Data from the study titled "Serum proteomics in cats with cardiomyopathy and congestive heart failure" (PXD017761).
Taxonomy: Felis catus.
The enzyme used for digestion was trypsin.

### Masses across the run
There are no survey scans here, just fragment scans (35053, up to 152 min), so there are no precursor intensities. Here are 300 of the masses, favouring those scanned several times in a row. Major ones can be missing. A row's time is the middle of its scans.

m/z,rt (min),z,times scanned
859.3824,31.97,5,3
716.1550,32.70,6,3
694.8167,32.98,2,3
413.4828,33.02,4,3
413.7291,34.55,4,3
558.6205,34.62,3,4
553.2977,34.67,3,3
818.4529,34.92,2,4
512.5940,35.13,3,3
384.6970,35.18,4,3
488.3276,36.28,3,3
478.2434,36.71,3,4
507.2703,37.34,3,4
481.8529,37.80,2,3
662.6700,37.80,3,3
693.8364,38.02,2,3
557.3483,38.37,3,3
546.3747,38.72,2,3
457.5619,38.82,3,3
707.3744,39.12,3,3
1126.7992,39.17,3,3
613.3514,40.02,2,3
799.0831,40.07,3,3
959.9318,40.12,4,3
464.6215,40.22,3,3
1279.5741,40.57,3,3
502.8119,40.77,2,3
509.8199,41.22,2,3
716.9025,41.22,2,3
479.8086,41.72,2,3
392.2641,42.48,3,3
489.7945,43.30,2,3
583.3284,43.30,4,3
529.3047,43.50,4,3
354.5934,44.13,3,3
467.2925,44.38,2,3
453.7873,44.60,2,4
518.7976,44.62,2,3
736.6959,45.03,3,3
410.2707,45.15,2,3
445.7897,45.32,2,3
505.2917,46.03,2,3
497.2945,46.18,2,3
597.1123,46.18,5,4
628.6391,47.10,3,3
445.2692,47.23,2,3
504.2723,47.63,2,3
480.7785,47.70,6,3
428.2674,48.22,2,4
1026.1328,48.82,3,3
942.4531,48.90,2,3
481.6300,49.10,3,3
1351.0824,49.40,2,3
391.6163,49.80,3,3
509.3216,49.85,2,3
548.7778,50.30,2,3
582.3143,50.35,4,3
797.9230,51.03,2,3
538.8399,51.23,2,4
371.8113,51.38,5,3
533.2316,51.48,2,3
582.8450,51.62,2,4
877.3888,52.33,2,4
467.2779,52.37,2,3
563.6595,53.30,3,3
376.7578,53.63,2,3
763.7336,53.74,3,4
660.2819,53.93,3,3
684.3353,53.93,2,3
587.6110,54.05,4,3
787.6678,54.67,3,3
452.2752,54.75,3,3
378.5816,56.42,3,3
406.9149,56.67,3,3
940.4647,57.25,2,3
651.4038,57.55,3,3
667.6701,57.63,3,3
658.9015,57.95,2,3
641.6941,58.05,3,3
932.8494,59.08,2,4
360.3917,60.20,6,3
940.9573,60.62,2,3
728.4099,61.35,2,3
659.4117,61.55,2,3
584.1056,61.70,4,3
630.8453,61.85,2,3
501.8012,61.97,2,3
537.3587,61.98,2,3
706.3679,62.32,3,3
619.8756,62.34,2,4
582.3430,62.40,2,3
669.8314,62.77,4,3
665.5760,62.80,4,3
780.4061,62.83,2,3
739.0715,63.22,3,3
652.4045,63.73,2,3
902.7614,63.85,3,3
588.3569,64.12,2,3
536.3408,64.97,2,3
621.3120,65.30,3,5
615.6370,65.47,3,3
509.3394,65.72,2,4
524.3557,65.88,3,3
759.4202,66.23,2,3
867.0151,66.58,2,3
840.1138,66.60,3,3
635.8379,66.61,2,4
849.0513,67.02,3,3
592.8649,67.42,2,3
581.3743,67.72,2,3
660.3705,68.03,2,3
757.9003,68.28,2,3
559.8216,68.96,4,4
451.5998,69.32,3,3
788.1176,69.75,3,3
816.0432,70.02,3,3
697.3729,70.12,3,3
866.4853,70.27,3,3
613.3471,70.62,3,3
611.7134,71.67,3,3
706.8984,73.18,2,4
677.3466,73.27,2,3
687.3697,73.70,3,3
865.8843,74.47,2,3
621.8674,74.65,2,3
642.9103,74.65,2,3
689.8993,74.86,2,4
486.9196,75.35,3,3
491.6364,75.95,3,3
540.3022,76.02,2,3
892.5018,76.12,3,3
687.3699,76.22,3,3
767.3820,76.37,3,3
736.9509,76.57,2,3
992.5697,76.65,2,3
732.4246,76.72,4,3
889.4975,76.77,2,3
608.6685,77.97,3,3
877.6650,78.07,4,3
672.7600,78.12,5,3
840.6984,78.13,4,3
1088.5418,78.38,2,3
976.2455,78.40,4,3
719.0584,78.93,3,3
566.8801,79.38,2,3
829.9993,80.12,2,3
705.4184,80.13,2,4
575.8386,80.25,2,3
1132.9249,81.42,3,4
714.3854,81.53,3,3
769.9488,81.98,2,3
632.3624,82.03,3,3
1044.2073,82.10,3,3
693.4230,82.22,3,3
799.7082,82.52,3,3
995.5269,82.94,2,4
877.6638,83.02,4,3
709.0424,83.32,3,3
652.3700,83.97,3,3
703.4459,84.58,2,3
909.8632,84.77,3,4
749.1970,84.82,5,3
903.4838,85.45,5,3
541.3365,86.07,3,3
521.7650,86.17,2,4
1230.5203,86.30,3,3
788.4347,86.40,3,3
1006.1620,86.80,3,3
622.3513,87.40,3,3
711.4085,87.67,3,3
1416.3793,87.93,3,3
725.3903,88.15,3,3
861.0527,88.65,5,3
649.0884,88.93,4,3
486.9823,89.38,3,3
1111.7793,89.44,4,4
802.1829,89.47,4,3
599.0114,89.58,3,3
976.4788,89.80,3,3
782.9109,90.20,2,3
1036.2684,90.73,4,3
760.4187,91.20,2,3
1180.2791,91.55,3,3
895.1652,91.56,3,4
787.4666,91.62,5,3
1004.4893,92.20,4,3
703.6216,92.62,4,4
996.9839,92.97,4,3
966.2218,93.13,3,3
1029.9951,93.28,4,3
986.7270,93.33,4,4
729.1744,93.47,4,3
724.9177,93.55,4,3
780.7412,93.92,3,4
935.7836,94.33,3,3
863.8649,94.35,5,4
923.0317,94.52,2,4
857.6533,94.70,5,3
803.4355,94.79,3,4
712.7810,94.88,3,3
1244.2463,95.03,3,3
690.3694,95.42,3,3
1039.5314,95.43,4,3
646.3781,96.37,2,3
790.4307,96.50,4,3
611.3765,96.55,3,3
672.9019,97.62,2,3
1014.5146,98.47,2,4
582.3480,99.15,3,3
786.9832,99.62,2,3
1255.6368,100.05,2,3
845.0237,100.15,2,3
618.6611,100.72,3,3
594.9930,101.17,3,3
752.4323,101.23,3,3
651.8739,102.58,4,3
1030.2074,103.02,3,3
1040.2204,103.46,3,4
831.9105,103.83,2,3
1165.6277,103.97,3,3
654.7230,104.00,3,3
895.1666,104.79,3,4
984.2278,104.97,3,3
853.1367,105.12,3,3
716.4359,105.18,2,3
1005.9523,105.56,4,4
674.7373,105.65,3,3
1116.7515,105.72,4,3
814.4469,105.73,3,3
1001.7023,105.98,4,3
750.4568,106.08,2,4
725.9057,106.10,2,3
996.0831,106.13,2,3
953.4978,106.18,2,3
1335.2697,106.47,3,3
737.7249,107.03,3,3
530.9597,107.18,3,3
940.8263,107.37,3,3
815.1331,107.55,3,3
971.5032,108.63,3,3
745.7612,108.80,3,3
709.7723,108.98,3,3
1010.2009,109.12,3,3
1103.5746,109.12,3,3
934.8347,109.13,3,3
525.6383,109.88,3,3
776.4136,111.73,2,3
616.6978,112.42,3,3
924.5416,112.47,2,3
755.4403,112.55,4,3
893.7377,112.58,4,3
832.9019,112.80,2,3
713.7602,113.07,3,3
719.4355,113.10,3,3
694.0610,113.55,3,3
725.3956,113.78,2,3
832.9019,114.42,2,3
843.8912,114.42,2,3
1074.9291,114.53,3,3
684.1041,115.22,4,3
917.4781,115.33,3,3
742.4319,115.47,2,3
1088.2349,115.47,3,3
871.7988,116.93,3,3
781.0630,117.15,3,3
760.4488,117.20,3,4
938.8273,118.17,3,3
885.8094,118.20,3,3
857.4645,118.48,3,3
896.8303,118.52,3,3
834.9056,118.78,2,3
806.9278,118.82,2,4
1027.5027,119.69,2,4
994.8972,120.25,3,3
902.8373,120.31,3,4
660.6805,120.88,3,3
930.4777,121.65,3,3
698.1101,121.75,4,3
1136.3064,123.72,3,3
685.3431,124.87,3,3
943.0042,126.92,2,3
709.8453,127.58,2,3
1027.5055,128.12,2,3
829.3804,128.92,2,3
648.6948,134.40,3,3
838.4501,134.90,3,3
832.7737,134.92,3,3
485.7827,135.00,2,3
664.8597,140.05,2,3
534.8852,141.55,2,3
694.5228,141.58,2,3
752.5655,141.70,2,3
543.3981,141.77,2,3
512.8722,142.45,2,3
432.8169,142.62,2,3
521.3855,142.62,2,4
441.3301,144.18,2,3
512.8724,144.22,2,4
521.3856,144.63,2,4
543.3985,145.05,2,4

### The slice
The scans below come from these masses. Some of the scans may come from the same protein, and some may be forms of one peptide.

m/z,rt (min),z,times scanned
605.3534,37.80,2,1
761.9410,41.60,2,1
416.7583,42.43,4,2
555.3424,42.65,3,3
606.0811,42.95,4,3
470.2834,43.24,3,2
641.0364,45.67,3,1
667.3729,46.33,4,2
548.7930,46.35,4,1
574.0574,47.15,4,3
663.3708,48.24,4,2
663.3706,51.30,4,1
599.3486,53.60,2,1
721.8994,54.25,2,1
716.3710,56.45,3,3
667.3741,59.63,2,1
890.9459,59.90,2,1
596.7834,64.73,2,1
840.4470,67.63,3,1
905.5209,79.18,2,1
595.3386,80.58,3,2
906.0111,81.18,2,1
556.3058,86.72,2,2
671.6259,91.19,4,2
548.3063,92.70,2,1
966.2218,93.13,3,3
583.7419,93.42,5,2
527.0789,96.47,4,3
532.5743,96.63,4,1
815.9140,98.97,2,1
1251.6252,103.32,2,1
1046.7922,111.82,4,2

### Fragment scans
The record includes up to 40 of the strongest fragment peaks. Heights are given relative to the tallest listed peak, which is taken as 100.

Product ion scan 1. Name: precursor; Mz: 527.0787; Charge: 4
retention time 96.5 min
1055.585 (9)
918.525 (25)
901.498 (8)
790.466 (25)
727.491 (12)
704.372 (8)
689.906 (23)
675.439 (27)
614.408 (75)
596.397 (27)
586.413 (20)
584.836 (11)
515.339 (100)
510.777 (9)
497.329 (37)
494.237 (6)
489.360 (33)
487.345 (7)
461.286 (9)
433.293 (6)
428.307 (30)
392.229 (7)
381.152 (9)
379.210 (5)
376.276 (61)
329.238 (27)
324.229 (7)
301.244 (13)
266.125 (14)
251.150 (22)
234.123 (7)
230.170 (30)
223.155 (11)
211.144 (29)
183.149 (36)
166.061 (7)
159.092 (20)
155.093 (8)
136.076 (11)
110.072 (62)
Annotation: {"y1": 376.276, "y2": 489.360, "y3": 675.439, "y4": 790.466, "y5": 918.525, "y6": 1055.585, "y7^2": 584.836, "y9^2": 689.906, "b1": 329.238, "b2": 428.307, "b3": 515.339, "b4": 614.408, "b5": 727.491, "y5-NH3": 901.498, "b3-H2O": 497.329, "b4-H2O": 596.397, "a1": 301.244, "a3": 487.345, "a4": 586.413, "int LP-CO": 183.149, "int LP": 211.144, "int LH-CO": 223.155, "int LH": 251.150, "int HQ": 266.125, "int LPI": 324.229, "int LHQ": 379.210, "int HQD": 381.152, "int PILH": 461.286, "int LHQD": 494.237, "int PILHQD": 704.372, "immonium H": 110.072, "immonium W": 159.092, "whole tag": 230.170}
Call: (tmt)-VVSVLPILHQDWLK(tmt)
Posterior probability: 99%
Protein: Ig-like domain-containing protein (A0ABI7Y1J8)

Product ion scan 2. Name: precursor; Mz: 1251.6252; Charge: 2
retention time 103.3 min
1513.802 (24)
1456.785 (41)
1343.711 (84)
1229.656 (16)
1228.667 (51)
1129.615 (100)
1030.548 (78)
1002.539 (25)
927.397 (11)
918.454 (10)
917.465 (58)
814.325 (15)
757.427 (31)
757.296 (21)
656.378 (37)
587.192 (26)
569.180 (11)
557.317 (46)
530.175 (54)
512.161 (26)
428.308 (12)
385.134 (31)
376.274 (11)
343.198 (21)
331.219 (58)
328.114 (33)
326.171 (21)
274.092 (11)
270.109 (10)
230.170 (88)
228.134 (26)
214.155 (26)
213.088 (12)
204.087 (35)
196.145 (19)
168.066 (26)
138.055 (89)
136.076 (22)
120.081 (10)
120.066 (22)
Annotation: {"y1": 120.066, "b1": 331.219, "b3": 557.317, "b4": 656.378, "b5": 757.427, "b6": 917.465, "b7": 1030.548, "b8": 1129.615, "b9": 1228.667, "b10": 1343.711, "b11": 1456.785, "b12": 1513.802, "y3-H2O": 343.198, "int PD": 213.088, "int VQ": 228.134, "int GPD": 270.109, "int PEV": 326.171, "int PDD": 328.114, "int GPDD": 385.134, "int PDDSD": 530.175, "whole tag": 230.170}
Call: (tmt)-TPEVTC(cam)LVVDLGPDDSDVQIT
Posterior probability: 99%
Protein: Ig-like domain-containing protein (A0ABI7Y1J8)

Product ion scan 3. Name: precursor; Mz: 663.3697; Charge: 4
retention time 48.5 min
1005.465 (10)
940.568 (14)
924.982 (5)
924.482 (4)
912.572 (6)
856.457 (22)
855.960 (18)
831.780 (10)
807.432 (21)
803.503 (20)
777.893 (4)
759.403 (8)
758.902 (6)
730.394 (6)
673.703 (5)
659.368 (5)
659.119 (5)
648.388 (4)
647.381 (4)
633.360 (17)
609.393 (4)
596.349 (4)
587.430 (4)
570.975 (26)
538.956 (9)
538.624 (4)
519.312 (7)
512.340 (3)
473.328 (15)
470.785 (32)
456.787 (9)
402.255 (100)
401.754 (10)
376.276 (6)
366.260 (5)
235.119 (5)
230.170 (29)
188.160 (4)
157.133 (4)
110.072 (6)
Annotation: {"y1": 376.276, "y2": 473.328, "y3": 633.360, "y6": 1005.465, "y8^2": 730.394, "y9^2": 758.902, "y10^2": 807.432, "y10^3": 538.624, "y11^2": 855.960, "y11^3": 570.975, "y12^2": 924.482, "b1": 587.430, "b3": 803.503, "b3^2": 402.255, "b4": 940.568, "b4^2": 470.785, "b5^2": 519.312, "b7^2": 596.349, "a4": 912.572, "parent-NH3^4": 659.119, "int HP": 235.119, "int GPK(tmt)": 512.340, "int PGPK(tmt)": 609.393, "immonium H": 110.072, "whole tag": 230.170, "parent-NH3^4 iso1": 659.368, "y9^2 iso1": 759.403, "y11^2 iso1": 856.457, "y12^2 iso1": 924.982}
Call: (tmt)-K(tmt)TDHPPGPK(tmt)PC(cam)DC(cam)PK(tmt)
Posterior probability: 99%
Protein: Ig-like domain-containing protein (A0ABI7Y1J8)

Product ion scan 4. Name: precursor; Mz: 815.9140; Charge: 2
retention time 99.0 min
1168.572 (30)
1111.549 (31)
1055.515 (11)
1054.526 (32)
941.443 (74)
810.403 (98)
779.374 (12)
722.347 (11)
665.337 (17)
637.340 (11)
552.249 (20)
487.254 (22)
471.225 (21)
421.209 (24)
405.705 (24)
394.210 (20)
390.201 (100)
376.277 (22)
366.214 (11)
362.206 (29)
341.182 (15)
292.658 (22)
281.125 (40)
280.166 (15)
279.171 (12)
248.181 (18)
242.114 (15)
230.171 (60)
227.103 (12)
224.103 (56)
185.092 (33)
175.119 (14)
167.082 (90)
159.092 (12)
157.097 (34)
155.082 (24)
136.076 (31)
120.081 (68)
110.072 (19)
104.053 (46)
Annotation: {"y2": 279.171, "b1": 390.201, "b2": 487.254, "b5": 810.403, "b6": 941.443, "b7": 1054.526, "b8": 1111.549, "b9": 1168.572, "a1": 362.206, "int GP": 155.082, "int PS-CO": 157.097, "int PS-H2O": 167.082, "int PS": 185.092, "int GPS-H2O": 224.103, "int PE": 227.103, "int GPS": 242.114, "int PPPE": 421.209, "int PEML": 471.225, "int PPPEM": 552.249, "int PPPEML": 665.337, "immonium M": 104.053, "immonium F": 120.081, "whole tag": 230.171}
Call: (tmt)-C(cam)PPPEMLGGPSIF
Posterior probability: 99%
Protein: Ig-like domain-containing protein (A0ABI7Y1J8)

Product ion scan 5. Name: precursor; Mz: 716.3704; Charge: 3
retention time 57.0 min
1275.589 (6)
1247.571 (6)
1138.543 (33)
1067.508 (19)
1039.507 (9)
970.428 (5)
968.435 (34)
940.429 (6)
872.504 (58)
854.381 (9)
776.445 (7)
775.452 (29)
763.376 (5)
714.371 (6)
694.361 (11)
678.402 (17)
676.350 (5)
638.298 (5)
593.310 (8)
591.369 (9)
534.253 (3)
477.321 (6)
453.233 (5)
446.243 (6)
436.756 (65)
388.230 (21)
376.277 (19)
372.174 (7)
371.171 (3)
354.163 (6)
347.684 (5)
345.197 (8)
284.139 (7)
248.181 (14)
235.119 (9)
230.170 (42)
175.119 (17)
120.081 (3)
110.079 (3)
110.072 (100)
Annotation: {"y1": 376.277, "y2": 477.321, "y3": 591.369, "y4": 678.402, "y5": 775.452, "y5^2": 388.230, "y6": 872.504, "y6^2": 436.756, "b1": 345.197, "b2": 446.243, "b3": 593.310, "b4": 694.361, "b5": 854.381, "b6": 968.435, "b7": 1067.508, "b8": 1138.543, "b9": 1275.589, "b9^2": 638.298, "b4-H2O": 676.350, "a7": 1039.507, "int HP": 235.119, "immonium H": 110.072, "immonium F": 120.081, "whole tag": 230.170}
Call: (tmt)-DTFTC(cam)NVAHPPSNTK(tmt)
Posterior probability: 99%
Protein: a variant or close relative of Ig-like domain-containing protein (A0ABI7Y1J8)

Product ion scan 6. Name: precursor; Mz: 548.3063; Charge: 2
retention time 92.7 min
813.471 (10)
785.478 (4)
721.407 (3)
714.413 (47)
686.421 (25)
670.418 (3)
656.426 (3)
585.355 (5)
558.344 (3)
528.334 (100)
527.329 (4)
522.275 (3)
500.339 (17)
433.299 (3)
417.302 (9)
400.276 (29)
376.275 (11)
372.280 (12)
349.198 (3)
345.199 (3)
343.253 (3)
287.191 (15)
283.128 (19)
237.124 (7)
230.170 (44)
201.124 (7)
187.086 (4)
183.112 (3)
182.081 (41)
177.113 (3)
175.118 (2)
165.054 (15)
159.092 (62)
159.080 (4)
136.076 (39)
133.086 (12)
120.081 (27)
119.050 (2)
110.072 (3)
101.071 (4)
Annotation: {"y1": 182.081, "y2": 283.128, "b1": 287.191, "b2": 400.276, "b3": 528.334, "b4": 714.413, "a2": 372.280, "a3": 500.339, "a4": 686.421, "int VT-H2O": 183.112, "int VT": 201.124, "immonium Q": 101.071, "immonium Y": 136.076, "immonium W": 159.092, "whole tag": 230.170}
Call: (tmt)-GLQWVTY
Posterior probability: 98%
Protein: a variant or close relative of Ig-like domain-containing protein (A0ABI7Y1J8)

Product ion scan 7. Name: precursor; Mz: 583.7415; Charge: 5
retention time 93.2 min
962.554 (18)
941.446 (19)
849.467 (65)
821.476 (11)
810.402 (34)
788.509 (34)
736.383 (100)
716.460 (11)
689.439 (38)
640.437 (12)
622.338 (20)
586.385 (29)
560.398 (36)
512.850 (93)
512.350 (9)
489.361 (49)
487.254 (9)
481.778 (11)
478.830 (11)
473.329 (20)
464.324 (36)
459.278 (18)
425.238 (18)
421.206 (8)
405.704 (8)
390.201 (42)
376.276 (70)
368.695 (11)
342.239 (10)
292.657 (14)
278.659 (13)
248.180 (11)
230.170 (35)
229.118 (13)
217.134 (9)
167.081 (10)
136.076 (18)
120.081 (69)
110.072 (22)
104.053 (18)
Annotation: {"y1": 376.276, "y2": 473.329, "y4^2": 464.324, "y5^2": 512.850, "y5^3": 342.239, "y6^2": 586.385, "y8^2": 716.460, "b1": 390.201, "b2": 487.254, "b5": 810.402, "b6": 941.446, "int PPPE": 421.206, "immonium M": 104.053, "immonium F": 120.081, "whole tag": 230.170}
Call: (tmt)-C(cam)PPPEMLGGP(ox)SIFIFPPK(tmt)PK(tmt) at M+2
Posterior probability: 55%
Alternative assignments: (tmt)-C(cam)PPPEM(ox)LGGPSIFIFPPK(tmt)PK(tmt) at M+2 [35%]
These differ only in where the modification sits.
Protein: Ig-like domain-containing protein (A0ABI7Y1J8)

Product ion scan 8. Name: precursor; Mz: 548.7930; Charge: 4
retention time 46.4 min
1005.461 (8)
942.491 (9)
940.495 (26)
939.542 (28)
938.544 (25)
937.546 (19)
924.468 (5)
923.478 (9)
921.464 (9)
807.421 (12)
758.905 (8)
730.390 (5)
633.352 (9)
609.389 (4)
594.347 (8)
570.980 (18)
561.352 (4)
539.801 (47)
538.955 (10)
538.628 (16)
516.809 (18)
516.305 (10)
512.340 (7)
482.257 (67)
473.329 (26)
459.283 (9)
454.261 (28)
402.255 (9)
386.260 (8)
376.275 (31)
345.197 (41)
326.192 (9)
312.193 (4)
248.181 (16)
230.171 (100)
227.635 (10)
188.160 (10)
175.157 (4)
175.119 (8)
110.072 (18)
Against scan 3, the neutral mass is about 458.31 Da lighter. Recurring here: scan 3's y2, y3, y6, y8^2, y9^2, y10^2, y10^3 and y11^3. Shifted by that mass: that scan's b3 to 345.197 (b1 here), b4 to 482.257 (b2 here).
Annotation: {"y1": 376.275, "y2": 473.329, "y3": 633.352, "y6": 1005.461, "y8^2": 730.390, "y9^2": 758.905, "y10^2": 807.421, "y10^3": 538.628, "y11^3": 570.980, "b1": 345.197, "b2": 482.257, "b7^2": 594.347, "a2": 454.261, "int GPK(tmt)": 512.340, "int PGPK(tmt)": 609.389, "immonium H": 110.072, "whole tag": 230.171}
Call: (tmt)-DHPPGPK(tmt)PC(cam)DC(cam)PK(tmt)
Posterior probability: 99%
Protein: Ig-like domain-containing protein (A0ABI7Y1J8)

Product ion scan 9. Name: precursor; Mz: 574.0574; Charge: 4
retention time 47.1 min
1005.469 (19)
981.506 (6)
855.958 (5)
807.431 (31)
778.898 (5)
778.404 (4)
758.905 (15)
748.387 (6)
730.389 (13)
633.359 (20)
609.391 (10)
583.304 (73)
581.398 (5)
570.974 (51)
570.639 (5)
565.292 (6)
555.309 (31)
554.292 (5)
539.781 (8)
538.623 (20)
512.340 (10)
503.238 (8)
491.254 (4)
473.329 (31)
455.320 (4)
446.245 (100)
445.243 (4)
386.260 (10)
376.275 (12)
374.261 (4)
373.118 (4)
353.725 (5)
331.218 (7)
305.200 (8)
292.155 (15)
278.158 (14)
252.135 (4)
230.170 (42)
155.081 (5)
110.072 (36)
Relative to scan 8, this peptide measures about 101.06 Da heavier. The peaks in common include scan 8's y2, y3, y6, y8^2, y9^2, y10^2, y10^3 and y11^3. Shifted by that mass: scan 8's b1 to 446.245 (b2 here), b2 to 583.304 (b3 here).
Annotation: {"y1": 376.275, "y2": 473.329, "y3": 633.359, "y4": 748.387, "y6": 1005.469, "y6^2": 503.238, "y8^2": 730.389, "y9^2": 758.905, "y10^2": 807.431, "y10^3": 538.623, "y11^2": 855.958, "y11^3": 570.974, "b1": 331.218, "b2": 446.245, "b3": 583.304, "b3^2": 292.155, "b11^3": 554.292, "y2-H2O": 455.320, "b3-H2O": 565.292, "a3": 555.309, "int PG": 155.081, "int PPG": 252.135, "int PC(cam)D": 373.118, "int GPK(tmt)": 512.340, "int PGPK(tmt)": 609.391, "immonium H": 110.072, "whole tag": 230.170}
Call: (tmt)-TDHPPGPK(tmt)PC(cam)DC(cam)PK(tmt)
Posterior probability: 99%
Protein: Ig-like domain-containing protein (A0ABI7Y1J8)

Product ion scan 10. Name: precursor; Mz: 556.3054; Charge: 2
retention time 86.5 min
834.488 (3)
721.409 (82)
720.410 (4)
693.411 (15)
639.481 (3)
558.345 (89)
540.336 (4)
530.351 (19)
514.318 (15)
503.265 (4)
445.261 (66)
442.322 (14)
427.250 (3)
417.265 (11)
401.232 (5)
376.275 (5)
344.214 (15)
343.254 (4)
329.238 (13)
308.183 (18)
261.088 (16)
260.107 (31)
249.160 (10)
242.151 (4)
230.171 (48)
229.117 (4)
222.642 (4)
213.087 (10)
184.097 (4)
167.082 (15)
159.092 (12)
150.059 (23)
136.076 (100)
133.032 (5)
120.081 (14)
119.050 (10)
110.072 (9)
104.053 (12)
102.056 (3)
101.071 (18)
Annotation: {"y1": 150.059, "b1": 344.214, "b2": 445.261, "b3": 558.345, "b4": 721.409, "b5": 834.488, "y2-H2O": 260.107, "y2-NH3": 261.088, "b2-H2O": 427.250, "b3-H2O": 540.336, "a2": 417.265, "a3": 530.351, "a4": 693.411, "int LQ": 242.151, "immonium Q": 101.071, "immonium M": 104.053, "immonium Y": 136.076, "whole tag": 230.171}
Call: (tmt)-NTLYLQM
Posterior probability: 75%
Alternative assignments: (tmt)-NTIYLQM [25%]
I/L variants: identical fragment masses.
Protein: Ig-like domain-containing protein (A0ABI7Y1J8)

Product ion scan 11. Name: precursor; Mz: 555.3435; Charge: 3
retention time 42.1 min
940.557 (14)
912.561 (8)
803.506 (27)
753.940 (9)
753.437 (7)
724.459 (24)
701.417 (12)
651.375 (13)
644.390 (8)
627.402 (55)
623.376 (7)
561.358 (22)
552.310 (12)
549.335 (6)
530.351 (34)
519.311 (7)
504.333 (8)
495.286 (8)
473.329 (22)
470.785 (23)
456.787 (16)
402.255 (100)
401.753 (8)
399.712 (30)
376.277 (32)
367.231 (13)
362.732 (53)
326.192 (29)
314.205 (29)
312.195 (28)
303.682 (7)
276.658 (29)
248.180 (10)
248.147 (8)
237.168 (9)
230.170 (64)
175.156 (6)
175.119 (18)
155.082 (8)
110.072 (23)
Compared with scan 3, this peptide measures about 986.44 Da lighter. The peaks in common include that scan's b3, b3^2, b4, b4^2, b5^2, y1 and y2. Moved by the same mass, divided by the ion's charge: scan 3's y8^2 to 237.168 (y2^2 here), y10^2 to 314.205 (y4^2 here), y11^2 to 362.732 (y5^2 here).
Annotation: {"y1": 376.277, "y2": 473.329, "y2^2": 237.168, "y3": 530.351, "y4": 627.402, "y4^2": 314.205, "y5": 724.459, "y5^2": 362.732, "b3": 803.506, "b3^2": 402.255, "b4": 940.557, "b4^2": 470.785, "b5^2": 519.311, "a4": 912.561, "parent-H2O^3": 549.335, "int PG": 155.082, "immonium H": 110.072, "whole tag": 230.170}
Call: (tmt)-K(tmt)TDHPPGPK(tmt)
Posterior probability: 99%
Protein: Ig-like domain-containing protein (A0ABI7Y1J8)

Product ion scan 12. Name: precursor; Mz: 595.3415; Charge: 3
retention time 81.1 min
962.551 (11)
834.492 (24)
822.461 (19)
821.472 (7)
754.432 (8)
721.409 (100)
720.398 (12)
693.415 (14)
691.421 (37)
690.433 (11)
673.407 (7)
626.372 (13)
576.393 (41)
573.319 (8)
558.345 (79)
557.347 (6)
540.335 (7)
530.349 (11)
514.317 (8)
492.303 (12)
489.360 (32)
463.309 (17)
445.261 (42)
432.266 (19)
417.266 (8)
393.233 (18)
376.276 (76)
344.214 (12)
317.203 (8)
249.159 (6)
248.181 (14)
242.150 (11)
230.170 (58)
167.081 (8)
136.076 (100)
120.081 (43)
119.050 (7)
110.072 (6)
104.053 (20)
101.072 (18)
Annotation: {"y1": 376.276, "y2": 489.360, "y3": 576.393, "y4": 691.421, "y5": 822.461, "b1": 344.214, "b2": 445.261, "b3": 558.345, "b4": 721.409, "b5": 834.492, "b6": 962.551, "y4-H2O": 673.407, "b3-H2O": 540.335, "a2": 417.266, "a3": 530.349, "a4": 693.415, "int LQ": 242.150, "immonium Q": 101.072, "immonium M": 104.053, "immonium Y": 136.076, "whole tag": 230.170}
Call: (tmt)-NTLYLQMDSLK(tmt)
Posterior probability: 85%
Alternative assignments: none of these [15%]
Protein: IgH variable region (A0A291NGY3)

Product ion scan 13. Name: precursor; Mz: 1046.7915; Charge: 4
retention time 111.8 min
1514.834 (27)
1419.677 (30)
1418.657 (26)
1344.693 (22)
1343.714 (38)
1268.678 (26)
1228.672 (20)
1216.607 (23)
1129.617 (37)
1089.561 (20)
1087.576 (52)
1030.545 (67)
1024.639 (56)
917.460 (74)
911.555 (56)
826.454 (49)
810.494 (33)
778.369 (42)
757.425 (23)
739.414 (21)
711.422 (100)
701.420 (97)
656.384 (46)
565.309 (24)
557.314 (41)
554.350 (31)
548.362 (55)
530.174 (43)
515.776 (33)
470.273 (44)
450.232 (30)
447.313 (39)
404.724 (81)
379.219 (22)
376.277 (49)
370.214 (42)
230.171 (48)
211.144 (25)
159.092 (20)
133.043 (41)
Compared with scan 2, this peptide measures about 1681.90 Da heavier. Shared peaks include that scan's b3, b4, b5, b6, b7, b8, b9 and b10.
Annotation: {"y1": 376.277, "y2": 447.313, "y3": 548.362, "y4": 711.422, "y5": 810.494, "y9": 1268.678, "b3": 557.314, "b4": 656.384, "b5": 757.425, "b6": 917.460, "b7": 1030.545, "b8": 1129.617, "b9": 1228.672, "b10": 1343.714, "b5-H2O": 739.414, "int PDDSD": 530.174, "immonium C(cam)": 133.043, "immonium W": 159.092, "whole tag": 230.171}
Call: (tmt)-TPEVTC(cam)LVVDLGPDDSDVQITWFVDNTQVYTAK(tmt)
Posterior probability: 90%
Protein: Ig-like domain-containing protein (A0ABI7Y1J8)

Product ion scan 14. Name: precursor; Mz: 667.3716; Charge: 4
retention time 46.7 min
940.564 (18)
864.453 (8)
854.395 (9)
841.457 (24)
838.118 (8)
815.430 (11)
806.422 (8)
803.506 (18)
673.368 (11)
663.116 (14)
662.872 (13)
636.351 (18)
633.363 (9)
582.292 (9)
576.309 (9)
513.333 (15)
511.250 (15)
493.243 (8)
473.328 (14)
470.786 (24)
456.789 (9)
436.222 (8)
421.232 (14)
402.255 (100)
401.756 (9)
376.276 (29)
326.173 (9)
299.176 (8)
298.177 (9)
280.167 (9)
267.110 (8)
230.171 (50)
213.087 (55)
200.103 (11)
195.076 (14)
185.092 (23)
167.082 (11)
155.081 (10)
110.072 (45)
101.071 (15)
Annotation: {"y1": 376.276, "y2": 473.328, "y3": 633.363, "y10^2": 815.430, "y11^3": 576.309, "b3": 803.506, "b3^2": 402.255, "b4": 940.564, "b4^2": 470.786, "y10-H2O^2": 806.422, "parent-H2O^4": 662.872, "parent-NH3^4": 663.116, "int GP": 155.081, "immonium H": 110.072, "whole tag": 230.171}
Call: (tmt)-K(tmt)TDHPP(ox)GPK(tmt)PC(cam)DC(cam)PK(tmt)
Posterior probability: 35%
Alternative assignments: none of these [65%]
Protein: Ig-like domain-containing protein (A0ABI7Y1J8), if the peptide is right

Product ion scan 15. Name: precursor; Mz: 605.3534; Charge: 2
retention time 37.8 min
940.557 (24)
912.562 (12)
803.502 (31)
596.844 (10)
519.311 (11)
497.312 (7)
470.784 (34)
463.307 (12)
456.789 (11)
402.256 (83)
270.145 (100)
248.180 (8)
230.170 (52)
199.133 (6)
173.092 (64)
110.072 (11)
Relative to scan 11, this peptide measures about 454.32 Da lighter. Shared peaks include scan 11's b3, b4, b4^2 and b5^2. Moved by the same mass: that scan's y5 to 270.145 (y3 here).
Annotation: {"y2": 173.092, "y3": 270.145, "b3": 803.502, "b4": 940.557, "b4^2": 470.784, "b5^2": 519.311, "a4": 912.562, "parent-NH3^2": 596.844, "immonium H": 110.072, "whole tag": 230.170}
Call: (tmt)-K(tmt)TDHPPG
Posterior probability: 90%
Protein: Ig-like domain-containing protein (A0ABI7Y1J8)

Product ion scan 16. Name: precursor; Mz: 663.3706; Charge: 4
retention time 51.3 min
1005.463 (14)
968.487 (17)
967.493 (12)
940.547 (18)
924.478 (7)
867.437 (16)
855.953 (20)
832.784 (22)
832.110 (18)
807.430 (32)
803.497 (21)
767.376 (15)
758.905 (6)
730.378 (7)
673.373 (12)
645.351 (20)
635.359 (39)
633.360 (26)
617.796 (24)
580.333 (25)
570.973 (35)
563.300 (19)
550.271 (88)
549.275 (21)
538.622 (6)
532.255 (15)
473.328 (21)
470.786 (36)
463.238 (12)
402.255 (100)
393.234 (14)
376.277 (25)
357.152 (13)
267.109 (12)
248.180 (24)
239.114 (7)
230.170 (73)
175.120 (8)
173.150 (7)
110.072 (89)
Same precursor as scan 3, but 3 min later. The peaks in common include that scan's y3, y6, y9^2, y10^2, y10^3, y11^2, y11^3 and y12^2.
Annotation: {"y1": 376.277, "y2": 473.328, "y3": 633.360, "y6": 1005.463, "y9^2": 758.905, "y10^2": 807.430, "y10^3": 538.622, "y11^2": 855.953, "y11^3": 570.973, "y12^2": 924.478, "b3": 803.497, "b3^2": 402.255, "b4": 940.547, "b4^2": 470.786, "b12^3": 673.373, "y4-H2O": 730.378, "immonium H": 110.072, "whole tag": 230.170}
Call: (tmt)-K(tmt)TDHPPGPK(tmt)PC(cam)DC(cam)PK(tmt)
Posterior probability: 99%
Protein: Ig-like domain-containing protein (A0ABI7Y1J8)

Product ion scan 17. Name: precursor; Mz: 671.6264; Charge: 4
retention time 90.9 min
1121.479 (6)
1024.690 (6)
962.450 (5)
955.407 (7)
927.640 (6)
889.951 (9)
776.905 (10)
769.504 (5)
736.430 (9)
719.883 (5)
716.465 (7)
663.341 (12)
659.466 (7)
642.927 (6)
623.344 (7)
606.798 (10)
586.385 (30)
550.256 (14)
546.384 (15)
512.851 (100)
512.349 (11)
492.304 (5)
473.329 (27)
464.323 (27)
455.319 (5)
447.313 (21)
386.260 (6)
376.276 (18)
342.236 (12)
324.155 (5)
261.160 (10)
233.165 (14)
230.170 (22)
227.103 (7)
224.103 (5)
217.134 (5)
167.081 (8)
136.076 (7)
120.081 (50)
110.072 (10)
Annotation: {"y1": 376.276, "y2": 473.329, "y4": 927.640, "y4^2": 464.323, "y5": 1024.690, "y5^2": 512.851, "y5^3": 342.236, "y6^2": 586.385, "y7^2": 642.927, "y8^2": 716.465, "b9": 955.407, "y2-H2O": 455.319, "b11-H2O": 1121.479, "int PE": 227.103, "int IF-CO": 233.165, "int IF": 261.160, "int PPE": 324.155, "immonium F": 120.081, "whole tag": 230.170}
Call: C(cam)PPPEM(ox)LGGPSIFIFPPK(tmt)PK(tmt)
Posterior probability: 70%
Alternative assignments: C(cam)P(ox)PPEMLGGPSIFIFPPK(tmt)PK(tmt) [5%]; C(cam)PP(ox)PEMLGGPSIFIFPPK(tmt)PK(tmt) [5%]; C(cam)PPP(ox)EMLGGPSIFIFPPK(tmt)PK(tmt) [5%]
These differ only in where the modification sits.
Protein: Ig-like domain-containing protein (A0ABI7Y1J8)

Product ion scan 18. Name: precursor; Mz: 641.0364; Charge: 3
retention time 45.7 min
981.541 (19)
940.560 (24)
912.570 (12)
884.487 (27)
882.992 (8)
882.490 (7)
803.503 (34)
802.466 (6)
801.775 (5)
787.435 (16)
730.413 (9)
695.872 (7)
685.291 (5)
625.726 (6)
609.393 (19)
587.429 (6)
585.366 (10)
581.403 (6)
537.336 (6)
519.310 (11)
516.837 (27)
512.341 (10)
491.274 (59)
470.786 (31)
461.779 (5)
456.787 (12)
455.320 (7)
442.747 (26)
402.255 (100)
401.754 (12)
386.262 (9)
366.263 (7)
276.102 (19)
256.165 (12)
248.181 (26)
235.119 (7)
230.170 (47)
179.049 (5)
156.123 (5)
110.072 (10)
Relative to scan 11, this peptide measures about 257.08 Da heavier. The peaks in common include that scan's b3, b3^2, b4, b4^2 and b5^2. Moved by the same mass, divided by the ion's charge: scan 11's y2 to 730.413 (y4 here), y3 to 787.435 (y5 here), y4 to 884.487 (y6 here), y4^2 to 442.747 (y6^2 here), y5 to 981.541 (y7 here).
Annotation: {"y1": 179.049, "y2": 276.102, "y4": 730.413, "y5": 787.435, "y6": 884.487, "y6^2": 442.747, "y7": 981.541, "y7^2": 491.274, "b1": 587.429, "b3": 803.503, "b3^2": 402.255, "b4": 940.560, "b4^2": 470.786, "b5^2": 519.310, "b4-H2O^2": 461.779, "a4": 912.570, "int HP": 235.119, "int PK(tmt)": 455.320, "int GPK(tmt)": 512.341, "int PGPK(tmt)": 609.393, "immonium H": 110.072, "whole tag": 230.170}
Call: (tmt)-K(tmt)TDHPPGPK(tmt)PC(cam)
Posterior probability: 99%
Protein: Ig-like domain-containing protein (A0ABI7Y1J8)

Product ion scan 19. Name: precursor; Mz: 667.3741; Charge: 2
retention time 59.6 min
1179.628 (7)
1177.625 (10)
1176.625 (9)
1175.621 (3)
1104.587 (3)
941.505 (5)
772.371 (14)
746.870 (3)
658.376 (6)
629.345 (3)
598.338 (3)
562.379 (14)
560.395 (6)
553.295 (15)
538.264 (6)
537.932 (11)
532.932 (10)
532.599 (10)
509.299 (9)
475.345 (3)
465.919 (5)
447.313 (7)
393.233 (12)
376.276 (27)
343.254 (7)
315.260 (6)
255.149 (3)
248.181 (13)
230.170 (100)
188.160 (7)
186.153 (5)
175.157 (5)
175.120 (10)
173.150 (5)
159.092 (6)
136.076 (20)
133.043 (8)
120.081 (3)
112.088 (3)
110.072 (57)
Annotation: {"y1": 376.276, "y2": 475.345, "y3": 562.379, "b1": 393.233, "b4": 772.371, "a3": 629.345, "immonium Y": 136.076, "whole tag": 230.170}
Call: (tmt)-YYTDSVK(tmt)
Posterior probability: 95%
Protein: a variant or close relative of Ig-like domain-containing protein (A0ABI7Y1J8)

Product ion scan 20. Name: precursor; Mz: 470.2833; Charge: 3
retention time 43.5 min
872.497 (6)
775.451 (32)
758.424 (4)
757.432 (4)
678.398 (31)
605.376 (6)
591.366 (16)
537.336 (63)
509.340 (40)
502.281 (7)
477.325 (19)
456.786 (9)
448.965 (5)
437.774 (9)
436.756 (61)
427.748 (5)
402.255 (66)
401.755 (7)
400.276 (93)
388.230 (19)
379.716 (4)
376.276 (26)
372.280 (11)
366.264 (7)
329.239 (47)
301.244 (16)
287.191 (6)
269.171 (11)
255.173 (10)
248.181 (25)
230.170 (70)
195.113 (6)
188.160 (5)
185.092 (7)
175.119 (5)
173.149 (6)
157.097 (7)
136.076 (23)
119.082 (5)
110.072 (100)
Compared with scan 5, the neutral mass is about 738.26 Da lighter. Shared peaks include that scan's y1, y2, y3, y4, y5, y5^2, y6 and y6^2. Shifted by that mass, divided by the ion's charge: scan 5's b7 to 329.239 (b1 here), b8 to 400.276 (b2 here), b9 to 537.336 (b3 here), b9^2 to 269.171 (b3^2 here).
Annotation: {"y1": 376.276, "y2": 477.325, "y3": 591.366, "y4": 678.398, "y5": 775.451, "y5^2": 388.230, "y6": 872.497, "y6^2": 436.756, "b1": 329.239, "b2": 400.276, "b3": 537.336, "b3^2": 269.171, "y5-NH3": 758.424, "y5-NH3^2": 379.716, "y6-H2O^2": 427.748, "a1": 301.244, "a2": 372.280, "a3": 509.340, "int PS-CO": 157.097, "int PS": 185.092, "int PP": 195.113, "immonium H": 110.072, "whole tag": 230.170}
Call: (tmt)-VAHPPSNTK(tmt)
Posterior probability: 99%
Protein: Ig-like domain-containing protein (A0ABI7Y1J8)

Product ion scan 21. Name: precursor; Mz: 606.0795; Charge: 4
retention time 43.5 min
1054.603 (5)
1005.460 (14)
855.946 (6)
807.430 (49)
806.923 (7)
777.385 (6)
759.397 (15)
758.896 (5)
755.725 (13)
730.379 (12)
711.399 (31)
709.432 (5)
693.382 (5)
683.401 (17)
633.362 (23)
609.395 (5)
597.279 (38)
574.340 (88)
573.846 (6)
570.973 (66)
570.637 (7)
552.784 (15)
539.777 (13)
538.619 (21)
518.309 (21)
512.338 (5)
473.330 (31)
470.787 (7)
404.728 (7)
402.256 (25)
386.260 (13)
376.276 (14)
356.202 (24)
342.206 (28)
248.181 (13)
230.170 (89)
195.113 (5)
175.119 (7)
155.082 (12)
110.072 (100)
Relative to scan 3, the neutral mass is about 229.16 Da lighter. The peaks in common include scan 3's y3, y6, y8^2, y9^2, y10^2, y10^3, y11^2 and y11^3. Moved by the same mass, divided by the ion's charge: scan 3's b3 to 574.340, b4 to 711.399, b4^2 to 356.202, b5^2 to 404.728.
Annotation: {"y1": 376.276, "y2": 473.330, "y3": 633.362, "y6": 1005.460, "y8^2": 730.379, "y9^2": 758.896, "y10^2": 807.430, "y10^3": 538.619, "y11^2": 855.946, "y11^3": 570.973, "b3": 574.340, "b4": 711.399, "b4^2": 356.202, "b5^2": 404.728, "b4-H2O": 693.382, "a4": 683.401, "int PG": 155.082, "int PP": 195.113, "int GPK(tmt)": 512.338, "int PGPK(tmt)": 609.395, "immonium H": 110.072, "whole tag": 230.170}
Call: K(tmt)TDHPPGPK(tmt)PC(cam)DC(cam)PK(tmt)
Posterior probability: 90%
Alternative assignments: (tmt)-KTDHPPGPK(tmt)PC(cam)DC(cam)PK(tmt) [5%]
These differ only in where the modification sits.
Protein: Ig-like domain-containing protein (A0ABI7Y1J8)

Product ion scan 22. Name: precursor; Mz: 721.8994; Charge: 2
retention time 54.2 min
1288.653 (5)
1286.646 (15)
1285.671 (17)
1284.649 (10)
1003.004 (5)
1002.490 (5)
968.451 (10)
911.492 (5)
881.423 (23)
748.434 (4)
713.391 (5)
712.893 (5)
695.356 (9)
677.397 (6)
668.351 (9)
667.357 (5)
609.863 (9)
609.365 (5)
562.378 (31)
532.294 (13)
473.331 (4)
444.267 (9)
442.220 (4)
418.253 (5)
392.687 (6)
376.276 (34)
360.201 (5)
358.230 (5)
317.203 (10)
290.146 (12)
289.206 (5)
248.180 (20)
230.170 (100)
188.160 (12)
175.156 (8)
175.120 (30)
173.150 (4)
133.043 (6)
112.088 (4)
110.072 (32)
Annotation: {"y1": 376.276, "y3": 562.378, "y4": 677.397, "y5": 748.434, "y6": 911.492, "b4": 532.294, "b5": 695.356, "b7": 881.423, "b8": 968.451, "a5": 667.357, "parent-H2O^2": 712.893, "parent-NH3^2": 713.391, "whole tag": 230.170}
Call: (tmt)-GSTGYADSVK(tmt)
Posterior probability: 98%
Protein: Ig-like domain-containing protein (A0ABI7Y1J8)

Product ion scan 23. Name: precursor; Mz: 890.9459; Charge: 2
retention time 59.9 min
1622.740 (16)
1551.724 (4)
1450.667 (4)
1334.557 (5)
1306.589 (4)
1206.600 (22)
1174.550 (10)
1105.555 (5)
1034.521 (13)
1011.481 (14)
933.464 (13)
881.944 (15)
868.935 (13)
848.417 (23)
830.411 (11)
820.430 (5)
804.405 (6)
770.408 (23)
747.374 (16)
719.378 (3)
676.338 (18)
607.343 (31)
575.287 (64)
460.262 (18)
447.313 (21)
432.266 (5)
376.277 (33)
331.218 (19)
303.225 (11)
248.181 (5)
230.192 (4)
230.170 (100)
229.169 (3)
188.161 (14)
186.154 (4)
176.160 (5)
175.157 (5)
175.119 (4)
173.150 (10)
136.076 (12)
Annotation: {"y1": 376.277, "y2": 447.313, "y3": 607.343, "y4": 770.408, "y5": 933.464, "y6": 1034.521, "y7": 1105.555, "y8": 1206.600, "y10": 1450.667, "b1": 331.218, "b2": 460.262, "b3": 575.287, "b4": 676.338, "b5": 747.374, "b6": 848.417, "b7": 1011.481, "b8": 1174.550, "b9": 1334.557, "b6-H2O": 830.411, "a1": 303.225, "a2": 432.266, "a5": 719.378, "a6": 820.430, "a9": 1306.589, "parent-H2O^2": 881.944, "immonium Y": 136.076, "whole tag": 230.170}
Call: (tmt)-TEDTATYYC(cam)AK(tmt)
Posterior probability: 99%
Protein: Ig-like domain-containing protein (A0ABI7Y1J8)

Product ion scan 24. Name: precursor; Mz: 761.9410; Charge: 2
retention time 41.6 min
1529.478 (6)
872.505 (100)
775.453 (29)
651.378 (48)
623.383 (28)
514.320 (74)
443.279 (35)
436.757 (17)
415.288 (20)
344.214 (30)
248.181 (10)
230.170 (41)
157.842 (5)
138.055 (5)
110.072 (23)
Against scan 20, this peptide measures about 114.04 Da heavier. Recurring here: that scan's y5, y6 and y6^2. Shifted by that mass: that scan's b1 to 443.279 (b2 here), b2 to 514.320 (b3 here), b3 to 651.378 (b4 here).
Annotation: {"y5": 775.453, "y6": 872.505, "y6^2": 436.757, "b1": 344.214, "b2": 443.279, "b3": 514.320, "b4": 651.378, "a2": 415.288, "a4": 623.383, "immonium H": 110.072, "whole tag": 230.170}
Call: (tmt)-NVAHPPSNTK(tmt)
Posterior probability: 99%
Protein: Ig-like domain-containing protein (A0ABI7Y1J8)

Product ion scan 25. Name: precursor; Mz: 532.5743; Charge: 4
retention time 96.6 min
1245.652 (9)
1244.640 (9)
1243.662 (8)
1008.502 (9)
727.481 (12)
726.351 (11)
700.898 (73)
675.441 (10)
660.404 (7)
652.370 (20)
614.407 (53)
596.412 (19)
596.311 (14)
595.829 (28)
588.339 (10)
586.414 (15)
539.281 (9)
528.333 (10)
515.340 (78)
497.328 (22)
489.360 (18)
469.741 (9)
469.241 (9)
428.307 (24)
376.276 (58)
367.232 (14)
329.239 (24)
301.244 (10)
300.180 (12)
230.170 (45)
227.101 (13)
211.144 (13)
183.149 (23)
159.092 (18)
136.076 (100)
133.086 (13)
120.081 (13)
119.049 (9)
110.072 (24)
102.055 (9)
Compared with scan 1, the neutral mass is about 21.98 Da heavier. Recurring here: that scan's b1, b2, b3, b4, y1, y2 and y3. Moved by the same mass, divided by the ion's charge: scan 1's y7^2 to 595.829, y9^2 to 700.898.
Annotation: {"y1": 376.276, "y2": 489.360, "y3": 675.441, "y6^2": 539.281, "y7^2": 595.829, "y8^2": 652.370, "y9^2": 700.898, "b1": 329.239, "b2": 428.307, "b3": 515.340, "b4": 614.407, "b3-H2O": 497.328, "a1": 301.244, "a4": 586.414, "int LP-CO": 183.149, "int LP": 211.144, "int PILHQD(na)": 726.351, "immonium H": 110.072, "immonium W": 159.092, "whole tag": 230.170}
Call: (tmt)-VVSVLPILHQDWLK(tmt) + a sodium ion in place of a proton (+21.982 Da) (site open)
Posterior probability: 90%
Protein: Ig-like domain-containing protein (A0ABI7Y1J8)

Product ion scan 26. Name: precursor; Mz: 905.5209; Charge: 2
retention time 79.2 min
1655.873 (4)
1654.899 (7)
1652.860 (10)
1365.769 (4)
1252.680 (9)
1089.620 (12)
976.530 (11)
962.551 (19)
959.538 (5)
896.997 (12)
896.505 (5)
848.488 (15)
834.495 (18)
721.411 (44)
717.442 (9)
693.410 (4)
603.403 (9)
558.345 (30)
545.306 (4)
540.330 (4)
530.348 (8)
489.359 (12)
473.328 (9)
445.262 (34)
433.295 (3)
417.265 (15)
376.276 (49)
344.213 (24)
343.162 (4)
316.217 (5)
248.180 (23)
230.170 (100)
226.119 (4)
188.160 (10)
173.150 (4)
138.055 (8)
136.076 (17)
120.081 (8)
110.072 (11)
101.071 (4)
Annotation: {"y1": 376.276, "y2": 489.359, "y3": 603.403, "y4": 717.442, "y5": 848.488, "y6": 976.530, "y7": 1089.620, "y8": 1252.680, "y9": 1365.769, "b1": 344.213, "b2": 445.262, "b3": 558.345, "b4": 721.411, "b5": 834.495, "b6": 962.551, "b3-H2O": 540.330, "a1": 316.217, "a2": 417.265, "a3": 530.348, "a4": 693.410, "parent-H2O^2": 896.505, "parent-NH3^2": 896.997, "immonium Q": 101.071, "immonium Y": 136.076, "whole tag": 230.170}
Call: (tmt)-NTLYLQMNNLK(tmt)
Posterior probability: 99%
Protein: a variant or close relative of Ig-like domain-containing protein (A0ABI7Y1J8)

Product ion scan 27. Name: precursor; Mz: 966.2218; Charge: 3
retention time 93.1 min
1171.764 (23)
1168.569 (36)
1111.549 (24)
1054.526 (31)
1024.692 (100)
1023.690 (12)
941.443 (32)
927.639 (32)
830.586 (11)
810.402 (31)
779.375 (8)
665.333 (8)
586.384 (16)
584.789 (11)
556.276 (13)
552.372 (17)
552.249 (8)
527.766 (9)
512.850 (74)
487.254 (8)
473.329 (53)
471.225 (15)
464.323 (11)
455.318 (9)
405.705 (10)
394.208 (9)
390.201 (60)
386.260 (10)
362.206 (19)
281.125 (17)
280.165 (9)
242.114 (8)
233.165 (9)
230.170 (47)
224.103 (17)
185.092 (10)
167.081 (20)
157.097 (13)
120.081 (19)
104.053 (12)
Against scan 4, this peptide measures about 1265.83 Da heavier. Recurring here: that scan's b1, b2, b5, b6, b7, b8 and b9.
Annotation: {"y2": 473.329, "y3": 830.586, "y4": 927.639, "y4^2": 464.323, "y5": 1024.692, "y5^2": 512.850, "y6": 1171.764, "y6^2": 586.384, "b1": 390.201, "b2": 487.254, "b5": 810.402, "b6": 941.443, "b7": 1054.526, "b8": 1111.549, "b9": 1168.569, "y2-H2O": 455.318, "a1": 362.206, "int PS-CO": 157.097, "int PS-H2O": 167.081, "int PS": 185.092, "int GPS-H2O": 224.103, "int GPS": 242.114, "int PEML": 471.225, "int PPPEM": 552.249, "int PPK(tmt)": 552.372, "int PPPEML": 665.333, "immonium M": 104.053, "immonium F": 120.081, "whole tag": 230.170}
Call: (tmt)-C(cam)PPPEMLGGPSIFIFPPK(tmt)PK(tmt)
Posterior probability: 99%
Protein: Ig-like domain-containing protein (A0ABI7Y1J8)

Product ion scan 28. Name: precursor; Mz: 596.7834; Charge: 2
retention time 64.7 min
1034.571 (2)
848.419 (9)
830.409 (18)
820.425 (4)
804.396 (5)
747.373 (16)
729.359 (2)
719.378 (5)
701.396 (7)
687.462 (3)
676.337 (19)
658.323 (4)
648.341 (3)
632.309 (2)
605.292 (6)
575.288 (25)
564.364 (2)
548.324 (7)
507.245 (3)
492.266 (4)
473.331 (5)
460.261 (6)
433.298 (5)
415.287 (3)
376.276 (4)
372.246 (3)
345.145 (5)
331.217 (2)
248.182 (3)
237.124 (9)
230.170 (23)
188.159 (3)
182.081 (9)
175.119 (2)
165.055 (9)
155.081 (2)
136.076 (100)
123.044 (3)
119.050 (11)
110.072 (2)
Against scan 23, the neutral mass is about 588.33 Da lighter. The peaks in common include scan 23's b1, b2, b3, b4, b5 and b6. Shifted by that mass: scan 23's y4 to 182.081 (y1 here), y5 to 345.145 (y2 here).
Annotation: {"y1": 182.081, "y2": 345.145, "b1": 331.217, "b2": 460.261, "b3": 575.288, "b4": 676.337, "b5": 747.373, "b6": 848.419, "b4-H2O": 658.323, "b5-H2O": 729.359, "b6-H2O": 830.409, "a4": 648.341, "a5": 719.378, "a6": 820.425, "immonium Y": 136.076, "whole tag": 230.170}
Call: (tmt)-TEDTATYY
Posterior probability: 99%
Protein: Ig-like domain-containing protein (A0ABI7Y1J8)

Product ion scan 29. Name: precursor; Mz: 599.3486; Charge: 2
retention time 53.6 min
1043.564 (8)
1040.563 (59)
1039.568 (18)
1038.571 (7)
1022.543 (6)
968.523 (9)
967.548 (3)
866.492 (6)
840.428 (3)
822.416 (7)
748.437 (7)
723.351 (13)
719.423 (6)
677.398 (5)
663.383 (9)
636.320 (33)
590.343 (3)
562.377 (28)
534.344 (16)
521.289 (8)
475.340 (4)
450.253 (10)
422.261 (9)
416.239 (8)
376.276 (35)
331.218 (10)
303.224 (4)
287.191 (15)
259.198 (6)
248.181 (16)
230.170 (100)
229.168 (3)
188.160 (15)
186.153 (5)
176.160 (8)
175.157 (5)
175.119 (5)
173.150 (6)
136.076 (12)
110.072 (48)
Compared with scan 22, the neutral mass is about 245.10 Da lighter. The peaks in common include that scan's y1, y3, y4 and y5. Moved by the same mass: scan 22's b4 to 287.191 (b1 here), b5 to 450.253 (b2 here), b7 to 636.320 (b4 here), b8 to 723.351 (b5 here).
Annotation: {"y1": 376.276, "y2": 475.340, "y3": 562.377, "y4": 677.398, "y5": 748.437, "b1": 287.191, "b2": 450.253, "b3": 521.289, "b4": 636.320, "b5": 723.351, "b6": 822.416, "a1": 259.198, "a2": 422.261, "parent-H2O^2": 590.343, "immonium Y": 136.076, "whole tag": 230.170}
Call: (tmt)-GYADSVK(tmt)
Posterior probability: 99%
Protein: Ig-like domain-containing protein (A0ABI7Y1J8)

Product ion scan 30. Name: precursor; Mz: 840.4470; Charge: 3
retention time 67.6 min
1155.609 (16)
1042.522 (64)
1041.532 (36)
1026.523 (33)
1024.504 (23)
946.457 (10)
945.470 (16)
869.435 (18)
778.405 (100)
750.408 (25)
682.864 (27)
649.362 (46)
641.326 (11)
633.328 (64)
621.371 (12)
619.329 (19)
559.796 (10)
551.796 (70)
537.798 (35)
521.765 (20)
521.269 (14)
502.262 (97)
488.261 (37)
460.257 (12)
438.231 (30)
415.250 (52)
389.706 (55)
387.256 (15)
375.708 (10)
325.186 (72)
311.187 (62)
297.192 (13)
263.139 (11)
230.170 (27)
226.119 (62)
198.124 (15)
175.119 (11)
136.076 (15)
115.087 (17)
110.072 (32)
Annotation: {"y1": 175.119, "y5": 633.328, "y8": 945.470, "y9": 1042.522, "y9^2": 521.765, "y10": 1155.609, "b2": 415.250, "b4": 649.362, "b4^2": 325.186, "b5": 778.405, "b5^2": 389.706, "b6^2": 438.231, "b7^2": 502.262, "b8^2": 551.796, "b10^2": 682.864, "y9-H2O": 1024.504, "y11-NH3^2": 619.329, "a2": 387.256, "a4": 621.371, "a5": 750.408, "int QP-CO": 198.124, "int QP": 226.119, "int VY": 263.139, "immonium H": 110.072, "immonium Y": 136.076, "whole tag": 230.170}
Call: (tmt)-GQPHEPQVYVLPP(ox)AQEELSR
Posterior probability: 45%
Alternative assignments: none of these [55%]
Protein: a variant or close relative of Ig-like domain-containing protein (A0ABI7Y1J8), if the peptide is right

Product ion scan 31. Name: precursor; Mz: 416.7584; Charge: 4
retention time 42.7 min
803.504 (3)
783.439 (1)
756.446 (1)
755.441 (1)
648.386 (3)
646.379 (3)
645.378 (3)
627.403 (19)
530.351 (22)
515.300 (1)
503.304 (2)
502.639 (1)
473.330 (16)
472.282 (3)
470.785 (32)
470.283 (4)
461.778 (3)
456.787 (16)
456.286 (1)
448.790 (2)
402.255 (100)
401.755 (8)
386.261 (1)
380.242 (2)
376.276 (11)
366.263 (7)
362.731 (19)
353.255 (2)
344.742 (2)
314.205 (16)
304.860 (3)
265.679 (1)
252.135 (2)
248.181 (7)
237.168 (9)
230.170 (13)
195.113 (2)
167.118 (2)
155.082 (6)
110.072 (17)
The same neutral mass as scan 11, at another charge. Recurring here: scan 11's b4^2, y1, y2, y2^2, y3, y4, y4^2 and y5^2.
Annotation: {"y1": 376.276, "y2": 473.330, "y2^2": 237.168, "y3": 530.351, "y3^2": 265.679, "y4": 627.403, "y4^2": 314.205, "y5^2": 362.731, "b2^2": 344.742, "b3": 803.504, "b3^2": 402.255, "b4^2": 470.785, "b4-H2O^2": 461.778, "int PG": 155.082, "int PP-CO": 167.118, "int PP": 195.113, "int PPG": 252.135, "immonium H": 110.072, "whole tag": 230.170}
Call: (tmt)-K(tmt)TDHPPGPK(tmt)
Posterior probability: 99%
Protein: Ig-like domain-containing protein (A0ABI7Y1J8)

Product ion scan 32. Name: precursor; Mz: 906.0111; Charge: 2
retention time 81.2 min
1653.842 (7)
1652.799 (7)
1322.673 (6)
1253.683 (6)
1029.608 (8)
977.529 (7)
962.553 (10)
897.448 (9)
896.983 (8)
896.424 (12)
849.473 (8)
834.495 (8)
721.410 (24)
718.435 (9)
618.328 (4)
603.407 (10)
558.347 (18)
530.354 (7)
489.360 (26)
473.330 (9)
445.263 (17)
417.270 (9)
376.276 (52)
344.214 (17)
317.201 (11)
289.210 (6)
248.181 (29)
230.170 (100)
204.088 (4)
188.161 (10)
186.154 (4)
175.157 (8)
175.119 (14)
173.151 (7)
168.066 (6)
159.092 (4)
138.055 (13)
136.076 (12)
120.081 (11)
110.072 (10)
Compared with scan 26, this peptide measures about 0.98 Da heavier. Shared peaks include scan 26's b2, b3, b4, b5, b6, y1, y2 and y3. Shifted by that mass: scan 26's y4 to 718.435, y5 to 849.473, y6 to 977.529, y8 to 1253.683.
Annotation: {"y1": 376.276, "y2": 489.360, "y3": 603.407, "y4": 718.435, "y5": 849.473, "y6": 977.529, "y8": 1253.683, "b1": 344.214, "b2": 445.263, "b3": 558.347, "b4": 721.410, "b5": 834.495, "b6": 962.553, "b9": 1322.673, "a2": 417.270, "a3": 530.354, "immonium Y": 136.076, "whole tag": 230.170}
Call: (tmt)-NTLYLQMN(deam)NLK(tmt)
Posterior probability: 90%
Alternative assignments: (tmt)-NTLYLQMNN(deam)LK(tmt) [10%]
These differ only in where the modification sits.
Protein: a variant or close relative of Ig-like domain-containing protein (A0ABI7Y1J8)

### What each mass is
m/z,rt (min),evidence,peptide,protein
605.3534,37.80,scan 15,(tmt)-K(tmt)TDHPPG,Ig-like domain-containing protein (A0ABI7Y1J8)
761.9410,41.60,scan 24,(tmt)-NVAHPPSNTK(tmt),Ig-like domain-containing protein (A0ABI7Y1J8)
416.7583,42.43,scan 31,(tmt)-K(tmt)TDHPPGPK(tmt),Ig-like domain-containing protein (A0ABI7Y1J8)
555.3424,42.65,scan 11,(tmt)-K(tmt)TDHPPGPK(tmt),Ig-like domain-containing protein (A0ABI7Y1J8)
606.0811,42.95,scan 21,K(tmt)TDHPPGPK(tmt)PC(cam)DC(cam)PK(tmt) (site uncertain),Ig-like domain-containing protein (A0ABI7Y1J8)
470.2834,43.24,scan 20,(tmt)-VAHPPSNTK(tmt),Ig-like domain-containing protein (A0ABI7Y1J8)
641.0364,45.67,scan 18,(tmt)-K(tmt)TDHPPGPK(tmt)PC(cam),Ig-like domain-containing protein (A0ABI7Y1J8)
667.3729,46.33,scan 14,(tmt)-K(tmt)TDHPP(ox)GPK(tmt)PC(cam)DC(cam)PK(tmt) (only a guess),"Ig-like domain-containing protein (A0ABI7Y1J8), if the peptide is right"
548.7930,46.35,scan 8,(tmt)-DHPPGPK(tmt)PC(cam)DC(cam)PK(tmt),Ig-like domain-containing protein (A0ABI7Y1J8)
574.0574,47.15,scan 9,(tmt)-TDHPPGPK(tmt)PC(cam)DC(cam)PK(tmt),Ig-like domain-containing protein (A0ABI7Y1J8)
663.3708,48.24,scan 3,(tmt)-K(tmt)TDHPPGPK(tmt)PC(cam)DC(cam)PK(tmt),Ig-like domain-containing protein (A0ABI7Y1J8)
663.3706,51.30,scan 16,(tmt)-K(tmt)TDHPPGPK(tmt)PC(cam)DC(cam)PK(tmt),Ig-like domain-containing protein (A0ABI7Y1J8)
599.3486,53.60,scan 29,(tmt)-GYADSVK(tmt),Ig-like domain-containing protein (A0ABI7Y1J8)
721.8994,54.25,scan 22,(tmt)-GSTGYADSVK(tmt),Ig-like domain-containing protein (A0ABI7Y1J8)
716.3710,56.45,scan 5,(tmt)-DTFTC(cam)NVAHPPSNTK(tmt),a variant or close relative of Ig-like domain-containing protein (A0ABI7Y1J8)
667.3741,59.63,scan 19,(tmt)-YYTDSVK(tmt),a variant or close relative of Ig-like domain-containing protein (A0ABI7Y1J8)
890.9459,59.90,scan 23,(tmt)-TEDTATYYC(cam)AK(tmt),Ig-like domain-containing protein (A0ABI7Y1J8)
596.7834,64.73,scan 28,(tmt)-TEDTATYY,Ig-like domain-containing protein (A0ABI7Y1J8)
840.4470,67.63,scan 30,(tmt)-GQPHEPQVYVLPP(ox)AQEELSR (only a guess),"a variant or close relative of Ig-like domain-containing protein (A0ABI7Y1J8), if the peptide is right"
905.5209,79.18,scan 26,(tmt)-NTLYLQMNNLK(tmt),a variant or close relative of Ig-like domain-containing protein (A0ABI7Y1J8)
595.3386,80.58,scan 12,(tmt)-NTLYLQMDSLK(tmt),IgH variable region (A0A291NGY3)
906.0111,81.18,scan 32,(tmt)-NTLYLQMN(deam)NLK(tmt) (site uncertain),a variant or close relative of Ig-like domain-containing protein (A0ABI7Y1J8)
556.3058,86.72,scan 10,(tmt)-NTLYLQM (I or L uncertain),Ig-like domain-containing protein (A0ABI7Y1J8)
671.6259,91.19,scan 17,C(cam)PPPEM(ox)LGGPSIFIFPPK(tmt)PK(tmt) (site uncertain),Ig-like domain-containing protein (A0ABI7Y1J8)
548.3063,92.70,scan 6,(tmt)-GLQWVTY,a variant or close relative of Ig-like domain-containing protein (A0ABI7Y1J8)
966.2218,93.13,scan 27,(tmt)-C(cam)PPPEMLGGPSIFIFPPK(tmt)PK(tmt),Ig-like domain-containing protein (A0ABI7Y1J8)
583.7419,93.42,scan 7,(tmt)-C(cam)PPPEMLGGP(ox)SIFIFPPK(tmt)PK(tmt) at M+2 (site uncertain),Ig-like domain-containing protein (A0ABI7Y1J8)
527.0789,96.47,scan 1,(tmt)-VVSVLPILHQDWLK(tmt),Ig-like domain-containing protein (A0ABI7Y1J8)
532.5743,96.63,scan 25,"(tmt)-VVSVLPILHQDWLK(tmt) and a sodium ion in place of a proton (+21.982 Da), position not fixed by the fragments",Ig-like domain-containing protein (A0ABI7Y1J8)
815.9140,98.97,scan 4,(tmt)-C(cam)PPPEMLGGPSIF,Ig-like domain-containing protein (A0ABI7Y1J8)
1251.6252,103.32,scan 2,(tmt)-TPEVTC(cam)LVVDLGPDDSDVQIT,Ig-like domain-containing protein (A0ABI7Y1J8)
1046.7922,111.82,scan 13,(tmt)-TPEVTC(cam)LVVDLGPDDSDVQITWFVDNTQVYTAK(tmt),Ig-like domain-containing protein (A0ABI7Y1J8)

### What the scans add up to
- Scans 1, 2, 3, 4, 5, 6, 7, 8, 9, 10, 11, 13, 15, 16, 17, 18, 19, 20, 21, 22, 23, 24, 25, 26, 27, 28, 29, 31 and 32: 22 peptides of Ig-like domain-containing protein (A0ABI7Y1J8) or of its close relatives. Scans 14 and 30 may belong here too.